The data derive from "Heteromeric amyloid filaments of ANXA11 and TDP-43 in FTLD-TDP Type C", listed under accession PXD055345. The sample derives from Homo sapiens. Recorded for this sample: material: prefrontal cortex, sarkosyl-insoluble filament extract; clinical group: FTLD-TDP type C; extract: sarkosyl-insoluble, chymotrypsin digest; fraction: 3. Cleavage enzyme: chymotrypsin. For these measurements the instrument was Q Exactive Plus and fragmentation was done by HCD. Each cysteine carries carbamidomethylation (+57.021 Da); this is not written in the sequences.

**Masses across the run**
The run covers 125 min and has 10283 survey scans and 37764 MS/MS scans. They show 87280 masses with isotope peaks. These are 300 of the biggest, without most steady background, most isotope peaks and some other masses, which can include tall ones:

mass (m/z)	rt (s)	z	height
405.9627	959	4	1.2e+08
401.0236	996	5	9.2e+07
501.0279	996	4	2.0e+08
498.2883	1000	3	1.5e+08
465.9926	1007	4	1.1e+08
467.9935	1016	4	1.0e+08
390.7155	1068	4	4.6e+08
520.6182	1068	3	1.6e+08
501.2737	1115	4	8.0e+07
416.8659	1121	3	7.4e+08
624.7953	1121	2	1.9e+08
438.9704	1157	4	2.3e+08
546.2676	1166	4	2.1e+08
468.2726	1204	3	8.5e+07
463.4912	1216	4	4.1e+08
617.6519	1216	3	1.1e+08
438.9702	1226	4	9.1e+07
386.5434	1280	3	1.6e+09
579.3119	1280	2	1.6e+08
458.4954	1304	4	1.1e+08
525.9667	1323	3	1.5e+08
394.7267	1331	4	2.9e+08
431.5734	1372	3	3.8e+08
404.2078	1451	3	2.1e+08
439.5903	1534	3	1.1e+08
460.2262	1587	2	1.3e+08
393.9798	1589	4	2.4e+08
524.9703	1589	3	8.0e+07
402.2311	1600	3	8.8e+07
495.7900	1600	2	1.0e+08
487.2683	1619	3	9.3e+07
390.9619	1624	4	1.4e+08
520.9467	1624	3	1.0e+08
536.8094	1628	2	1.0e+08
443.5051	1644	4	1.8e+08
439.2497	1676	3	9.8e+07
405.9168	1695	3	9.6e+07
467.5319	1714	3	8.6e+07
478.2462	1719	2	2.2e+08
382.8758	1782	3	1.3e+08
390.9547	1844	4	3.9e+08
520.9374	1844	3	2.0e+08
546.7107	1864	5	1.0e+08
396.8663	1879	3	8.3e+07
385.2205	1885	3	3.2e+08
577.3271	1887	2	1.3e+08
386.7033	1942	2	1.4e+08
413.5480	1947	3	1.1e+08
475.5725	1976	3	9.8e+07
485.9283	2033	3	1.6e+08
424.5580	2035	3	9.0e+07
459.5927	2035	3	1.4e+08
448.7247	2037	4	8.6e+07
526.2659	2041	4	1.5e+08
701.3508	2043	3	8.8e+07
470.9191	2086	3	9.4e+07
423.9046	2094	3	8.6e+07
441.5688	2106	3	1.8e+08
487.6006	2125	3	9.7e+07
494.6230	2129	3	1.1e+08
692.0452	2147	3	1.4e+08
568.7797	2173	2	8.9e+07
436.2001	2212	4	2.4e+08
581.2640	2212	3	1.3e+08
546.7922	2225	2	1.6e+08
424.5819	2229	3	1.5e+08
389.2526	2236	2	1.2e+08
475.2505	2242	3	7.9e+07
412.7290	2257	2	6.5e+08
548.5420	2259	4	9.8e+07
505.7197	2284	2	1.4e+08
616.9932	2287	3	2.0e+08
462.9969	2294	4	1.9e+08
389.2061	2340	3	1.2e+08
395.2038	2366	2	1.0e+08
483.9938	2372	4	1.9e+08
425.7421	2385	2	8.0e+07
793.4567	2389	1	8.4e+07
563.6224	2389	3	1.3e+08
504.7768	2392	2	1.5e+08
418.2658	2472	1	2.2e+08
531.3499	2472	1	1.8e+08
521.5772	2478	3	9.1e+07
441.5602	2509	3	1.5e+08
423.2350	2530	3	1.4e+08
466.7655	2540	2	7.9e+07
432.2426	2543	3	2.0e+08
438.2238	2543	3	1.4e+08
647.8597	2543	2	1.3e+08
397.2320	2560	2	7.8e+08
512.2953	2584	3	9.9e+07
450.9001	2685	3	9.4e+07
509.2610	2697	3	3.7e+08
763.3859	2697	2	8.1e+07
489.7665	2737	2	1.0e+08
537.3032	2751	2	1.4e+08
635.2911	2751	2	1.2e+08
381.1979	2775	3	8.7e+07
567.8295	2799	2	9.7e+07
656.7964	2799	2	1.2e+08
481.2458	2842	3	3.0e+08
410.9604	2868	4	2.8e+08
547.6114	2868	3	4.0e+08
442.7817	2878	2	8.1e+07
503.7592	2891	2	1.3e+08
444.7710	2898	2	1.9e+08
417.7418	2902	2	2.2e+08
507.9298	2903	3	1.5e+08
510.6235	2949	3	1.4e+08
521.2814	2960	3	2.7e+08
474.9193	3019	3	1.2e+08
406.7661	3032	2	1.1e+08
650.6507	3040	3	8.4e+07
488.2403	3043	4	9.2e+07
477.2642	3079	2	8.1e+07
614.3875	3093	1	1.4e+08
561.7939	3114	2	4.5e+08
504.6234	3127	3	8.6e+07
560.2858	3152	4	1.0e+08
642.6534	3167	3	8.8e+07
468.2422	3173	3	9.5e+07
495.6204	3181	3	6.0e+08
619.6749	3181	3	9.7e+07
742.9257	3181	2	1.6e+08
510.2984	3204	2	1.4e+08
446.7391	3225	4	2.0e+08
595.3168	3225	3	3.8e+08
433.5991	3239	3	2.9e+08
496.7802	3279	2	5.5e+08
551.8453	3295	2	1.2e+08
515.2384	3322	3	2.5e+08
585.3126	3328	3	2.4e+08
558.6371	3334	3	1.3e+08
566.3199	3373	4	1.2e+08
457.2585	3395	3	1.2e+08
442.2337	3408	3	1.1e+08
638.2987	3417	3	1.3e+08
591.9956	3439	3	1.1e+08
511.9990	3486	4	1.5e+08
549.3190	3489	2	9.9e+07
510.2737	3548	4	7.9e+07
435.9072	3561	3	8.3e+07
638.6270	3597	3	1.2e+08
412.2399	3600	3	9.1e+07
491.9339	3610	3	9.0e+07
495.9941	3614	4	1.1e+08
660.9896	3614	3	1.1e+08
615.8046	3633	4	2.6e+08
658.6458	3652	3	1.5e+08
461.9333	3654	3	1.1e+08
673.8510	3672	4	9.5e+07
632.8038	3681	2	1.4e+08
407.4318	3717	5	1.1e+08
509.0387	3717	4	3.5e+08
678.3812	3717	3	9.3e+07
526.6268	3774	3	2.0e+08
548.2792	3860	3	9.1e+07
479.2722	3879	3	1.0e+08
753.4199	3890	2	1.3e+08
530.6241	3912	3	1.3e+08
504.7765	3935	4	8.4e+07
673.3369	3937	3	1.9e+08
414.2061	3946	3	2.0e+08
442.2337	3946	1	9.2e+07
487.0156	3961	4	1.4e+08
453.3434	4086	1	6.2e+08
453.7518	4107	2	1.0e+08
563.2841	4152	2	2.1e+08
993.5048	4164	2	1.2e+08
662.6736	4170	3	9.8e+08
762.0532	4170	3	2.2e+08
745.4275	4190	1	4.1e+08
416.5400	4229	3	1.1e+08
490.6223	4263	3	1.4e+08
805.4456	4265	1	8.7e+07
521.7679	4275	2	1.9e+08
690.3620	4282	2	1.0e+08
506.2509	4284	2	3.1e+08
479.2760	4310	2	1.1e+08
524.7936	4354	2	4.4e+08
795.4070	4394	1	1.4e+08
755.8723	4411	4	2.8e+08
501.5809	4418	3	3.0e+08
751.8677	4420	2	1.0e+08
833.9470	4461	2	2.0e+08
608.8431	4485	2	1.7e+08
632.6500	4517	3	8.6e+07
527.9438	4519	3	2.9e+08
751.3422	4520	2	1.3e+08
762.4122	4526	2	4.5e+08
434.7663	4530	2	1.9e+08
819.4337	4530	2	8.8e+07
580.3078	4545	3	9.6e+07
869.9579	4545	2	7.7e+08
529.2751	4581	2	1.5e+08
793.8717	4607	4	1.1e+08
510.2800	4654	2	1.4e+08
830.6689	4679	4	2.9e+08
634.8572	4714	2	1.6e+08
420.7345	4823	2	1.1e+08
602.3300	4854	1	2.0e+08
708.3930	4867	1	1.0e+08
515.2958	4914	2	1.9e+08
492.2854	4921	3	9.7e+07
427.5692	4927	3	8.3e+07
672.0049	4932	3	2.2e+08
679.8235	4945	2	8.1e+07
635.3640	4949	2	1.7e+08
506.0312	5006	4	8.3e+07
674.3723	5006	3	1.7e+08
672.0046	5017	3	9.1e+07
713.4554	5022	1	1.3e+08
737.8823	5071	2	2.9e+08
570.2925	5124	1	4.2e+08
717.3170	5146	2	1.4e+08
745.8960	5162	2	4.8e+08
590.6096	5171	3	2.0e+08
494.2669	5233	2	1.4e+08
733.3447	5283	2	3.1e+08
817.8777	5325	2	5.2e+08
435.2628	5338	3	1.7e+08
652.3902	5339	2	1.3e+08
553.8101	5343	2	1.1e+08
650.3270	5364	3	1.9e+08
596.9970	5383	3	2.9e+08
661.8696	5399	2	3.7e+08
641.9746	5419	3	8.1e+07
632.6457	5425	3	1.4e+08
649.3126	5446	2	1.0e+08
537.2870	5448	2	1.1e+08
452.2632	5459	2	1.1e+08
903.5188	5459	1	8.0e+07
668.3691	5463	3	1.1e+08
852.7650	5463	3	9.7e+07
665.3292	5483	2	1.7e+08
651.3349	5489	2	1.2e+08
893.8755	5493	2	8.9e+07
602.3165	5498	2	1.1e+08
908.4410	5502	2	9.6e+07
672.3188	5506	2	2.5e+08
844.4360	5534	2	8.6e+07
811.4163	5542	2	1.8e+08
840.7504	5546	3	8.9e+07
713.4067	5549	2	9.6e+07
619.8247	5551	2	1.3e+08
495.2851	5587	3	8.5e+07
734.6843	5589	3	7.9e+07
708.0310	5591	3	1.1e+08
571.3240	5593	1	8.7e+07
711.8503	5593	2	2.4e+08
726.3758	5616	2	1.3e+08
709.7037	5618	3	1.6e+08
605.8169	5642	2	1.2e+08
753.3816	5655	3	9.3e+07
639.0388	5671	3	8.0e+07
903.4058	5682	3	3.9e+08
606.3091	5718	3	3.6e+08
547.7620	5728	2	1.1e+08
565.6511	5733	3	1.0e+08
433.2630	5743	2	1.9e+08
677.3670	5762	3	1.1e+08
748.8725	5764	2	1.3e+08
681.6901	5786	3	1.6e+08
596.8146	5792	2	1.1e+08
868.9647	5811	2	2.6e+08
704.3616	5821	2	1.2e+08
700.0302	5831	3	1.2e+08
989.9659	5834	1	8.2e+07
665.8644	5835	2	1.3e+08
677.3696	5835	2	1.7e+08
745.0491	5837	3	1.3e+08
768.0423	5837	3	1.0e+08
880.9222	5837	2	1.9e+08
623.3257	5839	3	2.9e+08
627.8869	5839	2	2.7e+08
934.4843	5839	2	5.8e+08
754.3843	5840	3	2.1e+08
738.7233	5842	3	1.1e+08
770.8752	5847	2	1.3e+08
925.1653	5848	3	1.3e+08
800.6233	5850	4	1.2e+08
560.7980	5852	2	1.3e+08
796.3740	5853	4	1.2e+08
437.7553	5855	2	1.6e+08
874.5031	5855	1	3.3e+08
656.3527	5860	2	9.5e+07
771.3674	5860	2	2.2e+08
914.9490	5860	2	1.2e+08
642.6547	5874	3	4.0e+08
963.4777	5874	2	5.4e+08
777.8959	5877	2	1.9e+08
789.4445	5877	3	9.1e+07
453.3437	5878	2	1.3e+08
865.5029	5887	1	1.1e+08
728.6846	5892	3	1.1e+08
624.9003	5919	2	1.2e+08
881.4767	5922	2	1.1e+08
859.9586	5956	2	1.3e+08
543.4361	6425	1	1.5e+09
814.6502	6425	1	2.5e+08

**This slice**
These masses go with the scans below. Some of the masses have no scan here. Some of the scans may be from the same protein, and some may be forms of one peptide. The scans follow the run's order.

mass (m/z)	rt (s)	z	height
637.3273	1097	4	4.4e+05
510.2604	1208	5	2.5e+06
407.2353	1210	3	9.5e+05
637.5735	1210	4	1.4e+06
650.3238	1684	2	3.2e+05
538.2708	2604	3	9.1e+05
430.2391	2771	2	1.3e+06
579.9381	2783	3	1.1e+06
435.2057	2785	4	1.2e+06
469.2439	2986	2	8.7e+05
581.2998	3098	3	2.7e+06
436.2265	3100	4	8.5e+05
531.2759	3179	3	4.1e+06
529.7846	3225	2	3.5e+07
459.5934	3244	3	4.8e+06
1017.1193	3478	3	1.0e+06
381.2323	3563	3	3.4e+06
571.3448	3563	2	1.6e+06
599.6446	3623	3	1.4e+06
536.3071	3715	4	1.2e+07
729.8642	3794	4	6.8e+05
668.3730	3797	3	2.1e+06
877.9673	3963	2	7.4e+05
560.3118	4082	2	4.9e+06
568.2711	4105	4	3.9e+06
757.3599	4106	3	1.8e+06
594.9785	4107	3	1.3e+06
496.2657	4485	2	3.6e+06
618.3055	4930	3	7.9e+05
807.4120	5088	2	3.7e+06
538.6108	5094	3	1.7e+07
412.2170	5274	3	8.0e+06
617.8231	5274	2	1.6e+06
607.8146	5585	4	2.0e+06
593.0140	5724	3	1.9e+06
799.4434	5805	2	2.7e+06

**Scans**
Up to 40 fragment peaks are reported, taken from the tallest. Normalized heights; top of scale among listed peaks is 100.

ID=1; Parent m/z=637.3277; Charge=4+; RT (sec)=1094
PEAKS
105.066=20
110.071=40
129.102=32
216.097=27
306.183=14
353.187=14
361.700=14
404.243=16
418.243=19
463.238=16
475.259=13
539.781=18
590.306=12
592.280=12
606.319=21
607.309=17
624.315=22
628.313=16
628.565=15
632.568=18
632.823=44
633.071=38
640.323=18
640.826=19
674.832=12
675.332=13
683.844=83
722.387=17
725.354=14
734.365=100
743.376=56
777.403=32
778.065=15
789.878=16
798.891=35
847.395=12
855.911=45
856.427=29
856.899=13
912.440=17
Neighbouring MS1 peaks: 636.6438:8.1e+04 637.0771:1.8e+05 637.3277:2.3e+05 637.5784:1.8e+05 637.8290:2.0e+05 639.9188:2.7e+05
Fragment ions: 606.319 y5, 743.376 y6 +H, 640.323 y11^2+, 683.844 y12^2+ +S, 734.365 y13^2+ +T, 798.891 y14^2+ +E, 855.911 y15^2+ +N, 912.440 y16^2+ +L, 777.403 y20^3+, 216.097 b2 +SQ, 722.387 b6, 361.700 b6^2+, 418.243 b7^2+ +L, 475.259 b8^2+ +N, 539.781 b9^2+ +E, 590.306 b10^2+ +T, 674.832 y12-H2O^2+, 725.354 y13-H2O^2+, 789.878 y14-H2O^2+, 847.395 y15-NH3^2+, 463.238 b4-H2O, 353.187 b6-NH3^2+, 675.332 b12-H2O^2+, 632.568 p-H2O^4+, 632.823 p-NH3^4+, 110.071 imm H, 633.071 p-NH3^4+ isotope, 640.826 y11^2+ isotope
Sequence: SQKHLQLNETSTANHIHSRKDT picked at isotope +1
Probability correct: 0.90
Also possible: none close

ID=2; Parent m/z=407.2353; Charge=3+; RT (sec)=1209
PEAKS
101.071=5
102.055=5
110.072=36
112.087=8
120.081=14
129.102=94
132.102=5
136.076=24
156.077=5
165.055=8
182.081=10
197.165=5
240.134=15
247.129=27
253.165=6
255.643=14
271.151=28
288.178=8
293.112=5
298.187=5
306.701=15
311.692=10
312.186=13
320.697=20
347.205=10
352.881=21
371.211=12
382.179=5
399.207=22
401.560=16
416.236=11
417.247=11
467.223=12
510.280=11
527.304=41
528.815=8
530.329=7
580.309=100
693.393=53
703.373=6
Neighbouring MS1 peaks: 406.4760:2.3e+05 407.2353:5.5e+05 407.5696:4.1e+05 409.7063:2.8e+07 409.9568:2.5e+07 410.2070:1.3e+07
Fragment ions: 182.081 y1 +Y, 467.223 y3 +RE, 580.309 y4 +L, 693.393 y5 +I, 271.151 b2 +RN, 399.207 b3 +Q, 527.304 b4 +K, 320.697 b5^2+ +I, 293.112 y2-H2O, 382.179 b3-NH3, 510.280 b4-NH3, 255.643 b4-NH3^2+, 311.692 b5-H2O^2+, 312.186 b5-NH3^2+, 371.211 a3, 401.560 p-NH3^3+, 101.071 imm Q, 102.055 imm E, 112.087 imm R-NH3, 136.076 imm Y
Sequence: RNQKILREY
Probability correct: 0.99
Also possible: none close

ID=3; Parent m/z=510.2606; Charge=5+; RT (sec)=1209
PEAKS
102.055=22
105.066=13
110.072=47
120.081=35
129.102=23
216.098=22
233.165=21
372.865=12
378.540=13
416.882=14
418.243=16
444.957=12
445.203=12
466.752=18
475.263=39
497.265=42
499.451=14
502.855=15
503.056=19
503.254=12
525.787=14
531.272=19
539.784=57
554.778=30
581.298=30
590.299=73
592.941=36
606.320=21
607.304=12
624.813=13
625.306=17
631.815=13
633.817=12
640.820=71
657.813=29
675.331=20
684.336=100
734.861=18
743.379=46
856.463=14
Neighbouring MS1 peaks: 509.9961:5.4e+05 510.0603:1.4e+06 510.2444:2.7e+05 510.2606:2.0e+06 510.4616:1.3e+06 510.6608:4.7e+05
Fragment ions: 606.320 y5, 743.379 y6 +H, 856.463 y7 +I, 497.265 y8^2+ +H, 554.778 y9^2+ +N[Deamidated], 640.820 y11^2+ +TA, 734.861 y13^2+ +TS, 216.098 b2 +SQ, 418.243 b7^2+, 475.263 b8^2+ +N, 539.784 b9^2+ +E, 102.055 y1-H2O, 631.815 y11-H2O^2+, 466.752 b8-NH3^2+, 531.272 b9-NH3^2+, 581.298 b10-H2O^2+, 625.306 b11-NH3^2+, 110.072 imm H
Sequence: SQKHLQLNETSTAN[Deamidated]HIHSRKDT picked at isotope +1
Probability correct: 0.90
Also possible: none close

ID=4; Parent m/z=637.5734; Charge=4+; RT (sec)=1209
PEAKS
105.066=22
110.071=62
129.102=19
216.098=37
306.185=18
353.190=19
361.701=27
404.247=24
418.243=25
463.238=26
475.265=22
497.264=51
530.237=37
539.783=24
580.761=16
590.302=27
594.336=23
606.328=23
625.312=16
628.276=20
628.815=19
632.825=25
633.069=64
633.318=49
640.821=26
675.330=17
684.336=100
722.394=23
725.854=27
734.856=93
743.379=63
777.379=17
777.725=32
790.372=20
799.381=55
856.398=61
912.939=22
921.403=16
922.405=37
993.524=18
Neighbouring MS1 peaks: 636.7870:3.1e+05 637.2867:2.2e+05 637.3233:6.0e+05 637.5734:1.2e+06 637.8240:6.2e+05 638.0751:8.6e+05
Fragment ions: 606.328 y5, 743.379 y6 +H, 993.524 y8 +HI, 497.264 y8^2+, 640.821 y11^2+ +TAN[Deamidated], 734.856 y13^2+ +TS, 799.381 y14^2+ +E, 856.398 y15^2+ +N, 912.939 y16^2+ +L, 777.725 y20^3+, 216.098 b2 +SQ, 594.336 b5 +KHL, 722.394 b6 +Q, 361.701 b6^2+, 418.243 b7^2+ +L, 475.265 b8^2+ +N, 539.783 b9^2+ +E, 590.302 b10^2+ +T, 777.379 b14^2+, 675.330 y12-H2O^2+, 725.854 y13-H2O^2+, 790.372 y14-H2O^2+, 463.238 b4-H2O, 353.190 b6-NH3^2+, 625.312 b11-NH3^2+, 632.825 p-H2O^4+, 633.069 p-NH3^4+, 110.071 imm H, 633.318 p-NH3^4+ isotope
Sequence: SQKHLQLNETSTAN[Deamidated]HIHSRKDT picked at isotope +1
Probability correct: 0.90
Also possible: none close

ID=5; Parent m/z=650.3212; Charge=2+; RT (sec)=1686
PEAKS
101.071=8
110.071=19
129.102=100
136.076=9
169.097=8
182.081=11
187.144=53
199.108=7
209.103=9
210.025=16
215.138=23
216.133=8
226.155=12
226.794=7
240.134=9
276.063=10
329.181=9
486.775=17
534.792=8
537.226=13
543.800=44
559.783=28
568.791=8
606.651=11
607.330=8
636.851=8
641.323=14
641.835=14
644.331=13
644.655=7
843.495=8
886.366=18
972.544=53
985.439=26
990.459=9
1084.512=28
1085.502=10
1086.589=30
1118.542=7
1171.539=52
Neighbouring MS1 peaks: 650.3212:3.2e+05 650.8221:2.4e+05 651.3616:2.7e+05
Fragment ions: 182.081 y1 +Y, 886.366 y7, 985.439 y8 +V, 1084.512 y9 +V, 1171.539 y10 +S, 216.133 b2 +KS, 843.495 b8, 1118.542 b10 +CD, 559.783 b10^2+, 199.108 b2-NH3, 641.323 p-H2O^2+, 136.076 imm Y
Sequence: KSVVSRSVCDY
Probability correct: 0.99
Also possible: none close

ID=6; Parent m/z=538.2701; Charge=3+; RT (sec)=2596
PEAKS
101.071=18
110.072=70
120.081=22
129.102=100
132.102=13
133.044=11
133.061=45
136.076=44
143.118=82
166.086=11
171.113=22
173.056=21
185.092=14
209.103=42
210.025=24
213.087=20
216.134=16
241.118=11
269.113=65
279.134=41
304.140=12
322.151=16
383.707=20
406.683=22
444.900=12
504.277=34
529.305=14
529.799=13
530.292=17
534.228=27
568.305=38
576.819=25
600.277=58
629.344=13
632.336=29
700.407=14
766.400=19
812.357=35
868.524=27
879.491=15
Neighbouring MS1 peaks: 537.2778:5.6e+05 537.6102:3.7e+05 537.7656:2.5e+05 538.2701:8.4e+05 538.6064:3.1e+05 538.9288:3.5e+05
Fragment ions: 279.134 y2 +PY, 600.277 y5 +PSH, 812.357 y7 +PD, 406.683 y7^2+, 171.113 b2 +GI, 143.118 a2, 304.140 internal PSH-H2O, 322.151 internal PSH, 534.228 internal PDPSH, 101.071 imm Q, 110.072 imm H, 136.076 imm Y
Sequence: GISKSVQTPDPSHPY
Probability correct: 0.90
Also possible: none close

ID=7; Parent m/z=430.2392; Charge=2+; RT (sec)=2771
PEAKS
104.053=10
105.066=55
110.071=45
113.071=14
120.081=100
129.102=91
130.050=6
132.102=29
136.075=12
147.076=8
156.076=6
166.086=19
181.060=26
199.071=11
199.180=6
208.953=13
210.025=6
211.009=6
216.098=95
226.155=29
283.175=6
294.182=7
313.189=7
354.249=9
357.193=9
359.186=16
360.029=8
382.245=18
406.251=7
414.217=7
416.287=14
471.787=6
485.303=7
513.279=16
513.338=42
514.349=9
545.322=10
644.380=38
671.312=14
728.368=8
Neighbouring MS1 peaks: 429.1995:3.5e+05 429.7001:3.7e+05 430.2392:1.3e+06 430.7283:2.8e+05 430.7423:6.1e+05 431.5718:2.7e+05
Fragment ions: 132.102 y1 +L, 416.287 y4 +KGV, 513.338 y5 +P, 644.380 y6 +M, 216.098 b2 +SQ, 728.368 b7, 199.071 b2-NH3, 283.175 internal PKG, 357.193 internal MPK, 382.245 internal PKGV, 414.217 internal MPKG, 104.053 imm M
Sequence: SQMPKGVL
Probability correct: 0.99
Also possible: none close

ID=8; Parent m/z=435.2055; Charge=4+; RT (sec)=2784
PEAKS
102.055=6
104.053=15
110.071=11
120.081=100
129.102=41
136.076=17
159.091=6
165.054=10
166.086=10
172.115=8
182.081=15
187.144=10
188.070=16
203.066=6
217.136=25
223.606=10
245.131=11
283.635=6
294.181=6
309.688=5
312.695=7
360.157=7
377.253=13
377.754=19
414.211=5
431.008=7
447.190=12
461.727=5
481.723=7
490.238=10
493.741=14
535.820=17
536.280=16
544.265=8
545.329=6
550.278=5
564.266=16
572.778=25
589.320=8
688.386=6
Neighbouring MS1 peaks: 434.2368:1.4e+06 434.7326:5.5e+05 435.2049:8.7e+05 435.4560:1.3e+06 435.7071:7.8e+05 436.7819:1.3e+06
Fragment ions: 166.086 y1 +F, 294.181 y2 +K, 544.265 y8^2+, 572.778 y9^2+ +G, 245.131 b2 +MI, 360.157 b3 +D, 447.190 b4 +S, 414.211 y3-NH3, 564.266 y9-NH3^2+, 217.136 a2, 203.066 internal DS, 102.055 imm E, 104.053 imm M, 110.071 imm H, 120.081 imm F
Sequence: MIDSFGNEEQRHKF
Probability correct: 0.99
Also possible: none close

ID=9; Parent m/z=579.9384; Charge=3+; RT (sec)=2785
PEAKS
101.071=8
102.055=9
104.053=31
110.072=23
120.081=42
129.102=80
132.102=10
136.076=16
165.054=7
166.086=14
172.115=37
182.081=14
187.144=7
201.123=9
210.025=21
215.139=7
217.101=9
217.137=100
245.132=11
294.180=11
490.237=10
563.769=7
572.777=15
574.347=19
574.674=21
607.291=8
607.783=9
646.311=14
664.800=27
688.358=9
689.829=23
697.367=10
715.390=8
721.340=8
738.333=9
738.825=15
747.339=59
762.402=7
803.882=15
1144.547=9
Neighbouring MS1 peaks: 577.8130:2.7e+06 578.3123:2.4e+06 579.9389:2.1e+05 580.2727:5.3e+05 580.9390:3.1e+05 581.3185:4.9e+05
The same neutral mass as scan 8, at another charge and at about the same time. Shared peaks include scan 8's b2, y1, y2 and y9^2+.
Fragment ions: 166.086 y1 +F, 294.180 y2 +K, 1144.547 y9, 572.777 y9^2+, 646.311 y10^2+ +F, 689.829 y11^2+ +S, 747.339 y12^2+ +D, 803.882 y13^2+ +I, 245.132 b2 +MI, 563.769 y9-H2O^2+, 738.333 y12-H2O^2+, 738.825 y12-NH3^2+, 217.137 a2, 101.071 imm Q, 102.055 imm E, 104.053 imm M, 110.072 imm H, 120.081 imm F
Sequence: MIDSFGNEEQRHKF
Probability correct: 0.99
Also possible: none close

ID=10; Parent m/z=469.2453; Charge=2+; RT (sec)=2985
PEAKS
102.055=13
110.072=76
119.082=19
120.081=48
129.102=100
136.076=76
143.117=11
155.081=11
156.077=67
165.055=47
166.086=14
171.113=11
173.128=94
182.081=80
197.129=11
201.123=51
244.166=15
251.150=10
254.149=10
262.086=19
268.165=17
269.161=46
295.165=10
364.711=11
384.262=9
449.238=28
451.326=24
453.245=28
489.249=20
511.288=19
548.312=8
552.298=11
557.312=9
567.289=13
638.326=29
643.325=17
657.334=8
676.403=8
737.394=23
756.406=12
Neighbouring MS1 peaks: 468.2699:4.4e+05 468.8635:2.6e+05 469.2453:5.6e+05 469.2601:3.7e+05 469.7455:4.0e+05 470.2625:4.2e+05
Fragment ions: 182.081 y1 +Y, 295.165 y2 +L, 449.238 y4 +PG, 548.312 y5 +V, 676.403 y6 +K, 262.086 b2 +TC, 489.249 b4 +KV, 643.325 b6 +PG, 756.406 b7 +L, 254.149 internal VPG, 268.165 internal PGL, 136.076 imm Y
Sequence: TCKVPGLY
Probability correct: 0.99
Also possible: none close

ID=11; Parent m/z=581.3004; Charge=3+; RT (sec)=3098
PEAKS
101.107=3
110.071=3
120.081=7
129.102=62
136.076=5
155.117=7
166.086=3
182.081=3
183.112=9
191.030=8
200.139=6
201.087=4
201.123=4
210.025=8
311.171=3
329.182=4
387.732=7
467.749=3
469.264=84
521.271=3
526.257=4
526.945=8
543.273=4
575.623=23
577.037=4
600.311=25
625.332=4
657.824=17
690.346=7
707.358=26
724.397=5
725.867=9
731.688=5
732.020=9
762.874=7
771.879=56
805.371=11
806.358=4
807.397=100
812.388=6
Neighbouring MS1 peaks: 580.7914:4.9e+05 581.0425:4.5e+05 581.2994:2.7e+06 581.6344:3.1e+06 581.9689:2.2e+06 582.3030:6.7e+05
Fragment ions: 182.081 y1 +Y, 526.257 y4 +TRS, 625.332 y5 +V, 724.397 y6 +V, 469.264 y8^2+ +GR, 600.311 y10^2+ +FD, 657.824 y11^2+ +D, 707.358 y12^2+ +V, 771.879 y13^2+ +E, 807.397 y14^2+ +A, 200.139 b2 +KA, 329.182 b3 +E, 543.273 b5 +VD, 690.346 b6 +F, 805.371 b7 +D, 762.874 y13-H2O^2+, 183.112 b2-NH3, 311.171 b3-H2O, 101.107 a1, 575.623 p-NH3^3+, 201.087 internal AE, 201.123 internal VT, 120.081 imm F, 136.076 imm Y
Sequence: KAEVDFDGRVVTRSY
Probability correct: 0.99
Also possible: none close

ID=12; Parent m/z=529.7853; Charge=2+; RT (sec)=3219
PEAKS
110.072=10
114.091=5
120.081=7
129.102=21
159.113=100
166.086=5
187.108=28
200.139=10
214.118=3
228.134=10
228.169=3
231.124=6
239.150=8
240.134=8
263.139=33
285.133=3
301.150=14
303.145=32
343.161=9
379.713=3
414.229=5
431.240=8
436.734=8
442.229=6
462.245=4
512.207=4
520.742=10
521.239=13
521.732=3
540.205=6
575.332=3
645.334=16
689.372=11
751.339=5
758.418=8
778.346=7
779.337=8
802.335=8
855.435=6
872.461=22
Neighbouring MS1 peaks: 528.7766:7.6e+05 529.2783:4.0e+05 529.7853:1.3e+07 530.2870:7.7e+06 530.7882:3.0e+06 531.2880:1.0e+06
Fragment ions: 166.086 y1 +F, 303.145 y2 +H, 431.240 y3 +K, 645.334 y5 +DV, 758.418 y6 +L, 379.713 y6^2+, 872.461 y7 +N, 436.734 y7^2+, 187.108 b2 +SV, 301.150 b3 +N, 414.229 b4 +L, 285.133 y2-H2O, 855.435 y7-NH3, 159.113 a2, 200.139 internal NL-CO, 214.118 internal VN, 228.134 internal NL, 228.169 internal VK, 343.161 internal NLD, 442.229 internal VNLD, 110.072 imm H, 120.081 imm F
Sequence: SVNLDVKHF
Probability correct: 0.99
Also possible: none close

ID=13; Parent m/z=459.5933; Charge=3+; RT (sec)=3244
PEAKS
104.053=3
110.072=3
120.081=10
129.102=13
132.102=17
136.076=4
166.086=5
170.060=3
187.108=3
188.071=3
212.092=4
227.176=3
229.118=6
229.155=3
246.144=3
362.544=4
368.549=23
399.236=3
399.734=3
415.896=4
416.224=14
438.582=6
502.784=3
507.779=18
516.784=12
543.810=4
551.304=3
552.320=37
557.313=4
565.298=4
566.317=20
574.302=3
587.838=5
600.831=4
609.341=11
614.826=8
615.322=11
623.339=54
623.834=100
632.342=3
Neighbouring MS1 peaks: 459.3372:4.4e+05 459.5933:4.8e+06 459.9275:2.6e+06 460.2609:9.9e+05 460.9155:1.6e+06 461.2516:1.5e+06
Fragment ions: 132.102 y1 +L, 246.144 y2 +N, 399.236 b3 +RLE, 399.734 b6^2+ +KDR, 516.784 b8^2+ +FS, 566.317 b9^2+ +V, 623.339 b10^2+ +N, 229.118 y2-NH3, 507.779 b8-H2O^2+, 557.313 b9-H2O^2+, 614.826 b10-NH3^2+, 120.081 imm F, 615.322 b10-NH3^2+ isotope
Sequence: RLEKDRFSVNL
Probability correct: 0.99
Also possible: none close

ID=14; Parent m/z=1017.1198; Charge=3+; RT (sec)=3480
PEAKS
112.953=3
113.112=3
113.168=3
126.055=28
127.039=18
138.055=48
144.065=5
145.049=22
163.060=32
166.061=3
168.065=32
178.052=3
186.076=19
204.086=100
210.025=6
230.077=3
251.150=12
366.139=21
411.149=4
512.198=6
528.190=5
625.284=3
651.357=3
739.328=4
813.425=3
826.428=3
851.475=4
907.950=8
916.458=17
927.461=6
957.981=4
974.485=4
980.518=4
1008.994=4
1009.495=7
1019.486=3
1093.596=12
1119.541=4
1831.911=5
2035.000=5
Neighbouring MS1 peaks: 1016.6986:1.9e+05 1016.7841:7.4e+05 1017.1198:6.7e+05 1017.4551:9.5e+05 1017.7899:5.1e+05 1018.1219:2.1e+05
Fragment ions: 411.149 y3 +NDY, 512.198 y4 +T, 625.284 y5 +L, 739.328 y6 +N, 251.150 b2 +IH, 651.357 b6, 851.475 b8 +TV, 980.518 b9 +E, 1093.596 b10 +I, 138.055 HexNAc fragment oxonium, 144.065 HexNAc fragment oxonium, 168.065 HexNAc-2H2O oxonium, 186.076 HexNAc-H2O oxonium, 204.086 HexNAc oxonium, 366.139 HexHexNAc oxonium, 528.190 Hex2HexNAc oxonium, 916.458 Y0^2+, 1119.541 Y2^2+, 1831.911 Y0, 2035.000 Y1, 230.077 internal ND
Sequence: IHNTGKTVEINLTNDY, glycosylated (about 1216 Da of glycan, composition uncertain), taking the precursor as the M+1 isotope peak
Probability correct: 0.90
Also possible: none close

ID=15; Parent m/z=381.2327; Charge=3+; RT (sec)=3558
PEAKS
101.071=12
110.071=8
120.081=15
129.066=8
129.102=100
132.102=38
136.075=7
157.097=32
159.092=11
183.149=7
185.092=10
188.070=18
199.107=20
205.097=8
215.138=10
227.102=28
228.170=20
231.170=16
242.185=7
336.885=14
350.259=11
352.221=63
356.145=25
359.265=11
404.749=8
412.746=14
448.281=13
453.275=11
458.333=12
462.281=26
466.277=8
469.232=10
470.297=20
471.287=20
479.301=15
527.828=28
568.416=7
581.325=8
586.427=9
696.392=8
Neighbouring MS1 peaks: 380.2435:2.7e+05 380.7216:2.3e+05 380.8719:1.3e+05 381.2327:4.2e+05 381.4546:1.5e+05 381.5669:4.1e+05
Fragment ions: 132.102 y1 +L, 231.170 y2 +V, 359.265 y3 +K, 458.333 y4 +V, 586.427 y5 +K, 350.259 y6^2+ +L, 479.301 y8^2+ +EE, 527.828 y9^2+ +P, 352.221 y9^3+, 185.092 b2 +SP, 470.297 y8-H2O^2+, 157.097 a2, 356.145 internal PEE, 469.232 internal PEEL, 696.392 internal PEELKV
Sequence: SPEELKVKVL
Probability correct: 0.99
Also possible: none close

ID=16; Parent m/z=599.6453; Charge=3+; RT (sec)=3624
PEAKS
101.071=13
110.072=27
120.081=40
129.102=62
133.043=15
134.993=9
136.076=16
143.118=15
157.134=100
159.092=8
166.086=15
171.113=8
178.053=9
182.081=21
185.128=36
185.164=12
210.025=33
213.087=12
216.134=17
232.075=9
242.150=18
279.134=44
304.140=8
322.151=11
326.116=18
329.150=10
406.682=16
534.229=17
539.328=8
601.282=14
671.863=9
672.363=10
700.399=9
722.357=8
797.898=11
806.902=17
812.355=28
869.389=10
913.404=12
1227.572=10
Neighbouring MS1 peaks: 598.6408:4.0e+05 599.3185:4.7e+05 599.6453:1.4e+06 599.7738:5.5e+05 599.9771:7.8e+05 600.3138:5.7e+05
Against scan 6, this peptide measures about 184.13 Da heavier. Shared peaks include scan 6's y2, y7 and y7^2+.
Fragment ions: 182.081 y1 +Y, 279.134 y2 +P, 812.355 y7, 406.682 y7^2+, 913.404 y8 +T, 1227.572 y11 +SVQ, 806.902 y15^2+, 185.128 b2 +AL, 242.150 b3 +G, 797.898 y15-H2O^2+, 157.134 a2, 143.118 internal LG-CO, 171.113 internal LG, 213.087 internal PD, 216.134 internal SK, 304.140 internal PSH-H2O, 322.151 internal PSH, 534.229 internal PDPSH, 101.071 imm Q, 110.072 imm H, 136.076 imm Y
Sequence: ALGISKSVQTPDPSHPY
Probability correct: 0.90
Also possible: none close

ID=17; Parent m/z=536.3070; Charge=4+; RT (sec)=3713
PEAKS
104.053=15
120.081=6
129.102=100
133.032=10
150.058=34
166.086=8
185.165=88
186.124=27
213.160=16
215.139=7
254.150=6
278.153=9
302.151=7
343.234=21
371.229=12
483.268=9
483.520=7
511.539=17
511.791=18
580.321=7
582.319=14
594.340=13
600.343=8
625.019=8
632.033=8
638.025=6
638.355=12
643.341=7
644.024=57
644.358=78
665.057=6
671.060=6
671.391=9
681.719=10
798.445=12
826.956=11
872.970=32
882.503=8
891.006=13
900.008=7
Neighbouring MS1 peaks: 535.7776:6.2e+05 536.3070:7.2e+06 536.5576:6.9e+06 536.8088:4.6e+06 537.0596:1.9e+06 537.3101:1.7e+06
Fragment ions: 150.058 y1 +M, 278.153 y2 +K, 580.321 y10^2+, 644.358 y11^2+ +K, 872.970 y16^2+, 582.319 y16^3+, 625.019 y17^3+ +K, 644.024 y18^3+ +G, 483.268 y18^4+, 681.719 y19^3+ +I, 511.539 y19^4+, 213.160 b2 +VI, 665.057 b19^3+, 185.165 a2, 186.124 internal GK, 215.139 internal TI, 343.234 internal TIK, 104.053 imm M, 483.520 y18^4+ isotope, 511.791 y19^4+ isotope
Sequence: VIGKGGETIKQLQERAGVKM
Probability correct: 0.90
Also possible: none close

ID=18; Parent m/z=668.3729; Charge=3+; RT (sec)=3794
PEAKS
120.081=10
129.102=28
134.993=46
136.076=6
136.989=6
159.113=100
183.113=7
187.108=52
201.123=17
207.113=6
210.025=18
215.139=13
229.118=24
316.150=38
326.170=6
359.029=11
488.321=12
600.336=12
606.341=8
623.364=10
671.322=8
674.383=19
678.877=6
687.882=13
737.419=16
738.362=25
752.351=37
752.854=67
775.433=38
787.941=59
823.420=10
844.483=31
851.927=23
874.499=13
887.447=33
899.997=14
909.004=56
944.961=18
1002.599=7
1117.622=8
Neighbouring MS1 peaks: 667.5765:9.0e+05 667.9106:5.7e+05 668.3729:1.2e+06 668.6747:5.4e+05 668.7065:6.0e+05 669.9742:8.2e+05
Fragment ions: 488.321 y4, 674.383 y6 +GE, 775.433 y7 +T, 874.499 y8 +V, 1002.599 y9 +K, 1117.622 y10 +D, 623.364 y11^2+ +K, 687.882 y12^2+ +E, 737.419 y13^2+ +V, 787.941 y14^2+ +T, 844.483 y15^2+ +I, 909.004 y16^2+ +E, 606.341 y16^3+, 187.108 b2 +SV, 316.150 b3 +E, 600.336 y5-NH3, 678.877 y12-H2O^2+, 899.997 y16-H2O^2+, 159.113 a2, 183.113 internal TV-H2O, 201.123 internal TV, 215.139 internal IT, 229.118 internal VE
Sequence: SVEITVEKDKVTGETRVL
Probability correct: 0.99
Also possible: none close

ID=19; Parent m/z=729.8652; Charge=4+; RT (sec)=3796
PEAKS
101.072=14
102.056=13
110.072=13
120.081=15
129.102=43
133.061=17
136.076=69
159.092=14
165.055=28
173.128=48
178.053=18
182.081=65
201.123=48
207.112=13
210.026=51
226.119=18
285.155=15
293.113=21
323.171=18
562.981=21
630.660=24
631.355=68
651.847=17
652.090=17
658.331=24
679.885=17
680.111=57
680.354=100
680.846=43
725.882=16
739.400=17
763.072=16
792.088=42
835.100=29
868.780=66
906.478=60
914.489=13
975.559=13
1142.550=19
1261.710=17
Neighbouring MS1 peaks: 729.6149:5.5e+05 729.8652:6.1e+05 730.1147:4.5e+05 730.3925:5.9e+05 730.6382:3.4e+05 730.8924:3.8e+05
Fragment ions: 182.081 y1 +Y, 129.102 b2^2+ +KK, 1261.710 b12, 631.355 b12^2+, 679.885 b13^2+ +P, 293.113 y2-H2O, 226.119 internal PGA, 323.171 internal PPQ, 101.072 imm Q, 102.056 imm E, 136.076 imm Y, 159.092 imm W
Sequence: KKIGQQPQQPGAPPQQDYTKAWEEY picked at isotope +1
Probability correct: 0.60
Also possible: none close

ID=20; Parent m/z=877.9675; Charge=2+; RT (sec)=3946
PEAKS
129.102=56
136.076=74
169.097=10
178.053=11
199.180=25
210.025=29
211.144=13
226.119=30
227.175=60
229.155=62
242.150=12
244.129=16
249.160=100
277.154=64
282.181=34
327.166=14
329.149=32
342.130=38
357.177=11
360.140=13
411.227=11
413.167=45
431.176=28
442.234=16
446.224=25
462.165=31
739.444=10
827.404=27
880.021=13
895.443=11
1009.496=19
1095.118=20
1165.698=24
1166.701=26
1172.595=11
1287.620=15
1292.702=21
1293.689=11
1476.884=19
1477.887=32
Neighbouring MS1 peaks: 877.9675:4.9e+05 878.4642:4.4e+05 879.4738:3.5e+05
Fragment ions: 229.155 y2 +PL, 1172.595 y11, 1287.620 y12 +D, 227.175 b2 +IL, 211.144 y2-H2O, 442.234 y8-NH3^2+, 199.180 a2
Sequence: ILIQDGSQNTNVDKPL
Probability correct: 0.90
Also possible: none close

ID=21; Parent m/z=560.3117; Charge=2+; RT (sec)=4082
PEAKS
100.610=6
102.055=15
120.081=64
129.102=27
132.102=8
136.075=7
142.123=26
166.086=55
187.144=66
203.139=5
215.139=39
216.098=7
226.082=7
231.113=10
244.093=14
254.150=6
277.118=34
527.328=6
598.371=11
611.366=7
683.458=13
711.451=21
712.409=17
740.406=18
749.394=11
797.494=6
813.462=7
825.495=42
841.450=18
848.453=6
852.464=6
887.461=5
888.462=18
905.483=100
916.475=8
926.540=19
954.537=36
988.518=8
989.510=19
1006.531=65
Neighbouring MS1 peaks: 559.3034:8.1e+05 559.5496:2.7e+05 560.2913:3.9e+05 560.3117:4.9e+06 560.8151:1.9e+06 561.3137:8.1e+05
Fragment ions: 166.086 y1 +F, 749.394 y6, 905.483 y8 +GV, 1006.531 y9 +T, 215.139 b2 +IT, 527.328 b5 +GVR, 598.371 b6 +A, 711.451 b7 +I, 825.495 b8 +N, 954.537 b9 +E, 277.118 y2-H2O, 888.462 y8-NH3, 988.518 y9-H2O, 989.510 y9-NH3, 254.150 b3-H2O, 187.144 a2, 683.458 a7, 797.494 a8, 926.540 a9, 216.098 internal NE-CO, 226.082 internal NE-H2O, 244.093 internal NE, 102.055 imm E, 120.081 imm F
Sequence: ITGVRAINEF
Probability correct: 0.99
Also possible: none close

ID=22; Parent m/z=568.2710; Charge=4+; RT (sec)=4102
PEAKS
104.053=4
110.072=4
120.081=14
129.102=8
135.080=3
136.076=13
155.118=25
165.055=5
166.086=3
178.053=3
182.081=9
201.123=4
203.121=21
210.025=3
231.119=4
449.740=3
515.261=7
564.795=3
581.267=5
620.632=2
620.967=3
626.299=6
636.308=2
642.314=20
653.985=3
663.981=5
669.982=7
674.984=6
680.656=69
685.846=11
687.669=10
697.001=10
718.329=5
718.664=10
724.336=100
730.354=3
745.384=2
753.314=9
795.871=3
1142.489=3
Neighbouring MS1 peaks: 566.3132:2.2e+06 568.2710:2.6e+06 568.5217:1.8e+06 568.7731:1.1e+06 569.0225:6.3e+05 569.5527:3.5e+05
Fragment ions: 182.081 y1 +Y, 581.267 y4 +RNE, 753.314 y6 +GD, 1142.489 y10, 642.314 y16^3+, 680.656 y17^3+ +D, 724.336 y18^3+ +M, 231.119 b2 +VM, 564.795 b9^2+, 685.846 b12^2+ +QGG, 653.985 b17^3+, 697.001 b18^3+ +E, 203.121 a2, 104.053 imm M, 120.081 imm F, 136.076 imm Y
Sequence: VMDILRERDQGGFGDRNEY
Probability correct: 0.99
Also possible: none close

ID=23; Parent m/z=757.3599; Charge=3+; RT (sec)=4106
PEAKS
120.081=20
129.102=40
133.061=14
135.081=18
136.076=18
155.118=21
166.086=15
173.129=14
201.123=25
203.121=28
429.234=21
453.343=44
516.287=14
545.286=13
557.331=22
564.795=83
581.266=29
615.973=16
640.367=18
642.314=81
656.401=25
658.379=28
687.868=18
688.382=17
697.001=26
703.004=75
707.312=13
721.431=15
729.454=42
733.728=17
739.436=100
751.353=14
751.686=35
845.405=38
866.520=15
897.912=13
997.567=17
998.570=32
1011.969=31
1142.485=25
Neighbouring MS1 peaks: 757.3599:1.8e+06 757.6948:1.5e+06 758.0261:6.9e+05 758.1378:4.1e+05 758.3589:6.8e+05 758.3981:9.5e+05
The same neutral mass as scan 22, at another charge and at about the same time. Shared peaks include scan 22's b9^2+, y4, y10 and y16^3+.
Fragment ions: 581.266 y4, 1142.485 y10, 707.312 y12^2+ +RD, 642.314 y16^3+, 429.234 b7^2+, 564.795 b9^2+ +RD, 845.405 b15^2+, 897.912 y15-NH3^2+, 1011.969 y17-NH3^2+, 203.121 a2, 751.353 p-H2O^3+, 751.686 p-NH3^3+, 120.081 imm F, 136.076 imm Y
Sequence: VMDILRERDQGGFGDRNEY
Probability correct: 0.60
Also possible: none close

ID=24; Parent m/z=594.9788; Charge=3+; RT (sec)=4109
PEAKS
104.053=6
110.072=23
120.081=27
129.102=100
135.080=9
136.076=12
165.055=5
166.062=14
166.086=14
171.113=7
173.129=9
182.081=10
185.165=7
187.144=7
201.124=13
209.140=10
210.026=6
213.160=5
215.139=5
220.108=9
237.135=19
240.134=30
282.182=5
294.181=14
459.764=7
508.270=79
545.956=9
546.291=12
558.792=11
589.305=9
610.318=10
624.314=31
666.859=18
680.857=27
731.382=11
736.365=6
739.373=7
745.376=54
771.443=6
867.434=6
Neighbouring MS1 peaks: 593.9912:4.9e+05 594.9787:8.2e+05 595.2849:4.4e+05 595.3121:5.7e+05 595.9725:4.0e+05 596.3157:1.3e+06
Fragment ions: 166.086 y1 +F, 294.181 y2 +K, 508.270 b8^2+, 558.792 b9^2+ +T, 624.314 b10^2+ +M, 680.857 b11^2+ +I, 745.376 b12^2+ +E, 736.365 b12-H2O^2+, 589.305 p-NH3^3+, 104.053 imm M, 120.081 imm F, 136.076 imm Y
Sequence: ERPRVVYDTMIEKF
Probability correct: 0.90
Also possible: none close

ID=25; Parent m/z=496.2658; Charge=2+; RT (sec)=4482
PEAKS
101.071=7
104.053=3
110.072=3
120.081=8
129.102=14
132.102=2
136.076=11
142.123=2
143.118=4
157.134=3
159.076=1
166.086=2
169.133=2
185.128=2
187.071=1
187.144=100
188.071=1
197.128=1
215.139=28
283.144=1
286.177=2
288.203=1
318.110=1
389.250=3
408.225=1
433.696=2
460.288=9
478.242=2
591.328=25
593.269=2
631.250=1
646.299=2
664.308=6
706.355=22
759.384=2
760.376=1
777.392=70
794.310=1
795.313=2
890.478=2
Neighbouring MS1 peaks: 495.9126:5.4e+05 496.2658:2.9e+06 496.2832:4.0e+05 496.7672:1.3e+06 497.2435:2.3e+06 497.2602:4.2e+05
Fragment ions: 132.102 y1 +L, 288.203 y2 +R, 389.250 y3 +T, 460.288 y4 +A, 591.328 y5 +M, 706.355 y6 +D, 777.392 y7 +A, 890.478 y8 +L, 215.139 b2 +TL, 286.177 b3 +A, 759.384 y7-H2O, 197.128 b2-H2O, 187.144 a2, 157.134 internal LA-CO, 159.076 internal AD-CO, 185.128 internal LA, 187.071 internal AD, 318.110 internal ADM, 104.053 imm M
Sequence: TLADMATRL
Probability correct: 0.99
Also possible: none close

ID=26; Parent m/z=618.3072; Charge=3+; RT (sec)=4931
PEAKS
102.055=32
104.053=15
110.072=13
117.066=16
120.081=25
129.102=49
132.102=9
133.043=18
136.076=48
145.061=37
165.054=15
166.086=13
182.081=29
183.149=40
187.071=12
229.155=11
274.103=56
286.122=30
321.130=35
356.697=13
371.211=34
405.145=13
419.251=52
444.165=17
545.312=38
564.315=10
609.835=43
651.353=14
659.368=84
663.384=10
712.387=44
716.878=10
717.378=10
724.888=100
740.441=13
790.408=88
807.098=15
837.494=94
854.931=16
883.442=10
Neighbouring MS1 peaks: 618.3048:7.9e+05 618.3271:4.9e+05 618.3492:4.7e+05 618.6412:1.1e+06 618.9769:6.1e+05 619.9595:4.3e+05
Fragment ions: 166.086 y1 +F, 564.315 y4 +IER, 663.384 y5 +V, 545.312 y9^2+, 609.835 y10^2+ +E, 659.368 y11^2+ +V, 724.888 y12^2+ +M, 790.408 y13^2+ +M, 854.931 y14^2+ +E, 883.442 y15^2+ +G, 145.061 b2 +SG, 274.103 b3 +E, 405.145 b4 +M, 117.066 a2, 187.071 internal GE, 102.055 imm E, 104.053 imm M, 120.081 imm F
Sequence: SGEMMVEQRAAVIERF
Probability correct: 0.99
Also possible: none close

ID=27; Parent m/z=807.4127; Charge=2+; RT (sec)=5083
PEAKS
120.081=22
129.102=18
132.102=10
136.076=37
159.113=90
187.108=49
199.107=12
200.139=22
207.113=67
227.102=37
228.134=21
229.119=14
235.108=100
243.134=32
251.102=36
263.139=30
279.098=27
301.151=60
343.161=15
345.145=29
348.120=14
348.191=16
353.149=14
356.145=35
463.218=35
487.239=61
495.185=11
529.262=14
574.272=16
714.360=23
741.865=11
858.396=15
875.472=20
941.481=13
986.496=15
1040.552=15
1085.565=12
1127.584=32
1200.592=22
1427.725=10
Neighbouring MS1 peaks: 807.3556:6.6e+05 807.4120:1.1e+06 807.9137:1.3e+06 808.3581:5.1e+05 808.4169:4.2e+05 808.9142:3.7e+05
Relative to scan 12, this peptide measures about 555.25 Da heavier. Shared peaks include scan 12's b2 and b3. Moved by the same mass, divided by the ion's charge: scan 12's y2 to 858.396 (y7 here), y3 to 986.496 (y8 here), y5 to 1200.592 (y10 here), y7 to 1427.725 (y12 here), y7^2+ to 714.360 (y12^2+ here).
Fragment ions: 132.102 y1 +L, 487.239 y4 +PEE, 574.272 y5 +S, 858.396 y7 +HF, 986.496 y8 +K, 1085.565 y9 +V, 1200.592 y10 +D, 1427.725 y12 +NL, 714.360 y12^2+, 187.108 b2 +SV, 301.151 b3 +N, 529.262 b5 +LD, 1040.552 b9, 1127.584 b10 +S, 741.865 b13^2+ +PEE, 243.134 y2-H2O, 875.472 b8-H2O, 159.113 a2, 199.107 internal PE-CO, 200.139 internal NL-CO, 207.113 internal FS-CO, 227.102 internal PE, 228.134 internal NL, 229.119 internal LD, 235.108 internal FS, 343.161 internal NLD, 356.145 internal PEE, 120.081 imm F
Sequence: SVNLDVKHFSPEEL
Probability correct: 0.99
Also possible: none close

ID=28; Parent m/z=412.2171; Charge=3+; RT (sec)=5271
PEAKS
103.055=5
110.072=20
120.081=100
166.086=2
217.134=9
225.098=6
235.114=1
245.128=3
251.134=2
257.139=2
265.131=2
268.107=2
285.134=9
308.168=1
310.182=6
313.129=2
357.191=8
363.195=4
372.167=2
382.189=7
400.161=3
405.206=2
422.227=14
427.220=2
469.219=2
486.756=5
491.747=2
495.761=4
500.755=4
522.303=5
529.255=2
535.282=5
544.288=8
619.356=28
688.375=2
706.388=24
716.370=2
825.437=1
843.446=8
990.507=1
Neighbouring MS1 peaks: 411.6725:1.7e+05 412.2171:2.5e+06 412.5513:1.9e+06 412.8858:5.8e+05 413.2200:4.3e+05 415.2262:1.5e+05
Fragment ions: 166.086 y1 +F, 522.303 y4 +SRL, 619.356 y5 +P, 310.182 y5^2+, 706.388 y6 +S, 843.446 y7 +H, 422.227 y7^2+, 990.507 y8 +F, 495.761 y8^2+, 544.288 y9^2+ +P, 363.195 y9^3+, 245.128 b2 +FP, 529.255 b4 +FH, 265.131 b4^2+, 535.282 b9^2+, 688.375 y6-H2O, 825.437 y7-H2O, 486.756 y8-H2O^2+, 217.134 a2, 225.098 internal HS, 257.139 internal FH-CO, 285.134 internal FH, 372.167 internal FHS, 382.189 internal PFH, 469.219 internal PFHS, 110.072 imm H, 120.081 imm F
Sequence: FPFHSPSRLF
Probability correct: 0.99
Also possible: none close

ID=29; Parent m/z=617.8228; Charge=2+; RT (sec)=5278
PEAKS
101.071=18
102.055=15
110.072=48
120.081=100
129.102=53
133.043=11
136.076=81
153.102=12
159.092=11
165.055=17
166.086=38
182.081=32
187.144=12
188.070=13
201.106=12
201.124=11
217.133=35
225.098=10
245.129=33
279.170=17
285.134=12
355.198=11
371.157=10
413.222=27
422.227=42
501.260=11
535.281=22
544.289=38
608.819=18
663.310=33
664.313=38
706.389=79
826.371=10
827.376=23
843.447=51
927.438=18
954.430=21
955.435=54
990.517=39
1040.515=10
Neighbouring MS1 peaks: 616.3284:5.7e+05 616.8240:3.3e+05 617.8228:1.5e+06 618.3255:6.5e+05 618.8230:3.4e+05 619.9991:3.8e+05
Same neutral mass as scan 28, at another charge and at about the same time. Shared peaks include scan 28's b2, b9^2+, y1, y6, y7, y7^2+, y8 and y9^2+.
Fragment ions: 166.086 y1 +F, 279.170 y2 +L, 706.389 y6, 843.447 y7 +H, 422.227 y7^2+, 990.517 y8 +F, 544.289 y9^2+ +P, 245.129 b2 +FP, 535.281 b9^2+, 413.222 y7-H2O^2+, 217.133 a2, 608.819 p-H2O^2+, 225.098 internal HS, 285.134 internal FH, 110.072 imm H, 120.081 imm F
Sequence: FPFHSPSRLF
Probability correct: 0.99
Also possible: none close

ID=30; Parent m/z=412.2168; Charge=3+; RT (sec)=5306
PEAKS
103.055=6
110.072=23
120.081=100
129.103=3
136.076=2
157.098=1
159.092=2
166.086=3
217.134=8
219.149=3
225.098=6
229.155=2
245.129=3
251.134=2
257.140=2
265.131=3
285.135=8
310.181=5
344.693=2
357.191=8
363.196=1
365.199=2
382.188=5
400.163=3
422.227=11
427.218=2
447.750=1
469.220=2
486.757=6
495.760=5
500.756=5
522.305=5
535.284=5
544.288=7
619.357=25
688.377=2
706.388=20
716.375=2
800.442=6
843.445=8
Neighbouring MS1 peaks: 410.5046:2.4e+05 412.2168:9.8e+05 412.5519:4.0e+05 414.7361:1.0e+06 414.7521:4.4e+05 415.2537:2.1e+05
Same precursor as scan 28. Shared peaks include that scan's y5, y5^2+, y6, y7, y7^2+, y8^2+, y9^2+ and y9^3+.
Fragment ions: 166.086 y1 +F, 522.305 y4 +SRL, 619.357 y5 +P, 310.181 y5^2+, 706.388 y6 +S, 843.445 y7 +H, 422.227 y7^2+, 495.760 y8^2+ +F, 544.288 y9^2+ +P, 363.196 y9^3+, 245.129 b2 +FP, 265.131 b4^2+ +FH, 535.284 b9^2+, 688.377 y6-H2O, 344.693 y6-H2O^2+, 486.757 y8-H2O^2+, 217.134 a2, 225.098 internal HS, 257.140 internal FH-CO, 285.135 internal FH, 382.188 internal PFH, 469.220 internal PFHS, 110.072 imm H, 120.081 imm F
Sequence: FPFHSPSRLF
Probability correct: 0.99
Also possible: none close

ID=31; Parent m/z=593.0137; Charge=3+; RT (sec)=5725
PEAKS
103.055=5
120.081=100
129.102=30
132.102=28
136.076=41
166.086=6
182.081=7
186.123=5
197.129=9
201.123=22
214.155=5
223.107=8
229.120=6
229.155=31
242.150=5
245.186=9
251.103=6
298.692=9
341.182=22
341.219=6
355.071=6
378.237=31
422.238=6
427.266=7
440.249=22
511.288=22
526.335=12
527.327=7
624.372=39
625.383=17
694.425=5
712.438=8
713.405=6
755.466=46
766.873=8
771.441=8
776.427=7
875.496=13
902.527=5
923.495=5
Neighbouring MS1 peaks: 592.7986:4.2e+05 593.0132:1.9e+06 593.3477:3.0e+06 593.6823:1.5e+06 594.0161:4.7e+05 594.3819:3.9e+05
Fragment ions: 132.102 y1 +L, 245.186 y2 +L, 755.466 y7, 378.237 y7^2+, 902.527 y8 +F, 186.123 b2 +GK, 427.266 b4 +QL, 526.335 b5 +V, 712.438 b7 +VS, 875.496 b8 +Y, 694.425 b7-H2O, 214.155 internal QL-CO, 223.107 internal SY-CO, 242.150 internal QL, 251.103 internal SY, 341.182 internal PDK, 341.219 internal QLV, 440.249 internal PDKV, 511.288 internal PDKVA, 624.372 internal PDKVAL, 120.081 imm F, 136.076 imm Y
Sequence: GKQLVVSYFPDKVALL
Probability correct: 0.99
Also possible: none close

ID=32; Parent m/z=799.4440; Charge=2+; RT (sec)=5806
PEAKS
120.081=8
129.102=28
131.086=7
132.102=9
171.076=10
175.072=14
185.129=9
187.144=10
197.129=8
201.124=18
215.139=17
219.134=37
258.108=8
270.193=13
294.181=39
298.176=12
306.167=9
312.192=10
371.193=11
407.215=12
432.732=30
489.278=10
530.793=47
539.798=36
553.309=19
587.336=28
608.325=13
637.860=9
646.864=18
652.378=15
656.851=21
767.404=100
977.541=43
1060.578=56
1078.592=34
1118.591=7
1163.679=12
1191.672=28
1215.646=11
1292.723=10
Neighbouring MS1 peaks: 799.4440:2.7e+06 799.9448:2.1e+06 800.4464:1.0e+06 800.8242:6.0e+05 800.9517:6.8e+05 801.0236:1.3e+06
Fragment ions: 132.102 y1 +L, 219.134 y2 +S, 306.167 y3 +S, 407.215 y4 +T, 270.193 b2 +RI, 553.309 b5 +PAD, 652.378 b6 +V, 767.404 b7 +D, 432.732 b8^2+ +P, 977.541 b9 +L, 489.278 b9^2+, 1078.592 b10 +T, 539.798 b10^2+, 1191.672 b11 +I, 1292.723 b12 +T, 646.864 b12^2+, 201.124 y2-H2O, 1060.578 b10-H2O, 530.793 b10-H2O^2+, 587.336 b11-H2O^2+, 637.860 b12-H2O^2+, 1163.679 a11, 175.072 internal SS, 187.144 internal LT-CO, 197.129 internal LT-H2O, 215.139 internal LT, 294.181 internal PLT-H2O, 312.192 internal PLT
Sequence: RIPADVDPLTITSSL
Probability correct: 0.99
Also possible: none close

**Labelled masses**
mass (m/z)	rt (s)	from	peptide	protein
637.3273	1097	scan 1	SQKHLQLNETSTANHIHSRKDT picked at isotope +1	TMEM41A
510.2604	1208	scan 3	SQKHLQLNETSTAN[Deamidated]HIHSRKDT picked at isotope +1	TMEM41A
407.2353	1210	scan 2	RNQKILREY	SLC30A9
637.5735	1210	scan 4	SQKHLQLNETSTAN[Deamidated]HIHSRKDT picked at isotope +1	TMEM41A
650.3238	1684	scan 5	KSVVSRSVCDY	AP3M2
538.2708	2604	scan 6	GISKSVQTPDPSHPY	SLC30A9
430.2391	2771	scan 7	SQMPKGVL	AP3M2
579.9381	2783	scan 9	MIDSFGNEEQRHKF	ACAD8
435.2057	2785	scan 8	MIDSFGNEEQRHKF	ACAD8
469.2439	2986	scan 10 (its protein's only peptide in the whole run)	TCKVPGLY	C1QC (or a close relative) (rests on one peptide)
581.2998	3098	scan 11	KAEVDFDGRVVTRSY	SLC30A9
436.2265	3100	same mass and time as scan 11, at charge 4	KAEVDFDGRVVTRSY	SLC30A9
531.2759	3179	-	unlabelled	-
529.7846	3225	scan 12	SVNLDVKHF	CRYAB
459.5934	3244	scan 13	RLEKDRFSVNL	CRYAB
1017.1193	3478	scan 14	IHNTGKTVEINLTNDY plus an N-glycan near 1216 Da; its composition is open, taking the precursor as the M+1 isotope peak	PTPRZ1
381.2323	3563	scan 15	SPEELKVKVL	CRYAB
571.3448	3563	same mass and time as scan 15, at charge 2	SPEELKVKVL	CRYAB
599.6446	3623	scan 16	ALGISKSVQTPDPSHPY	SLC30A9
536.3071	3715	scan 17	VIGKGGETIKQLQERAGVKM	KHSRP (or a close relative)
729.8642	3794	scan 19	KKIGQQPQQPGAPPQQDYTKAWEEY picked at isotope +1 (uncertain)	KHSRP, if the peptide is right
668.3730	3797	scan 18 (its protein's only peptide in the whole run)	SVEITVEKDKVTGETRVL	PALM (rests on one peptide)
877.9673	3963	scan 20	ILIQDGSQNTNVDKPL	KHSRP
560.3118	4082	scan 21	ITGVRAINEF	SLC30A9
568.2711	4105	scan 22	VMDILRERDQGGFGDRNEY	KHSRP
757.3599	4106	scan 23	VMDILRERDQGGFGDRNEY (uncertain)	KHSRP, if the peptide is right
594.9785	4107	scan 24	ERPRVVYDTMIEKF	PTPRZ1
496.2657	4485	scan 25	TLADMATRL	ACAD8
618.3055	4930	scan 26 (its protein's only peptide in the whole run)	SGEMMVEQRAAVIERF	DDX19A (or a close relative) (rests on one peptide)
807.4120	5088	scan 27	SVNLDVKHFSPEEL	CRYAB
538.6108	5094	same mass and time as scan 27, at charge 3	SVNLDVKHFSPEEL	CRYAB
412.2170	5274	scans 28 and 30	FPFHSPSRLF	CRYAB
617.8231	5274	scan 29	FPFHSPSRLF	CRYAB
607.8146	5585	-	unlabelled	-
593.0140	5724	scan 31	GKQLVVSYFPDKVALL	TMEM41A
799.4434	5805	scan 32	RIPADVDPLTITSSL	CRYAB

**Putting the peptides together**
- Scans 1, 3, 4 and 31: 2 peptides of Transmembrane protein 41A (TMEM41A, Q96HV5). These scans cover residues 127-142 and 243-264 of its 264 residues.
- Scans 2, 6, 11, 16 and 21: 5 peptides of Proton-coupled zinc antiporter SLC30A9, mitochondrial (SLC30A9, Q6PML9). These scans cover residues 131-140, 207-215, 284-300 and 491-505 of its 568 residues.
- Scans 5 and 7: 2 peptides of AP-3 complex subunit mu-2 (AP3M2, P53677). These scans cover residues 21-31 and 312-319 of its 418 residues.
- Scans 8, 9 and 25: 2 peptides of Isobutyryl-CoA dehydrogenase, mitochondrial (ACAD8, Q9UKU7). These scans cover residues 132-145 and 318-326 of its 415 residues.
- Scans 12, 13, 15, 27, 28, 29, 30 and 32: 6 peptides of Alpha-crystallin B chain (CRYAB, P02511). These scans cover residues 15-24, 69-94 and 123-137 of its 175 residues.
- Scans 14 and 24: 2 peptides of Receptor-type tyrosine-protein phosphatase zeta (PTPRZ1, P23471). These scans cover residues 95-110 and 333-346 of its 2315 residues.
- Scans 17, 20 and 22: 3 peptides of Far upstream element-binding protein 2 (KHSRP, Q92945). These scans cover residues 248-283 and 299-317 of its 711 residues. 1 of the peptides could also come from a close relative. Scans 19 and 23 may belong here too.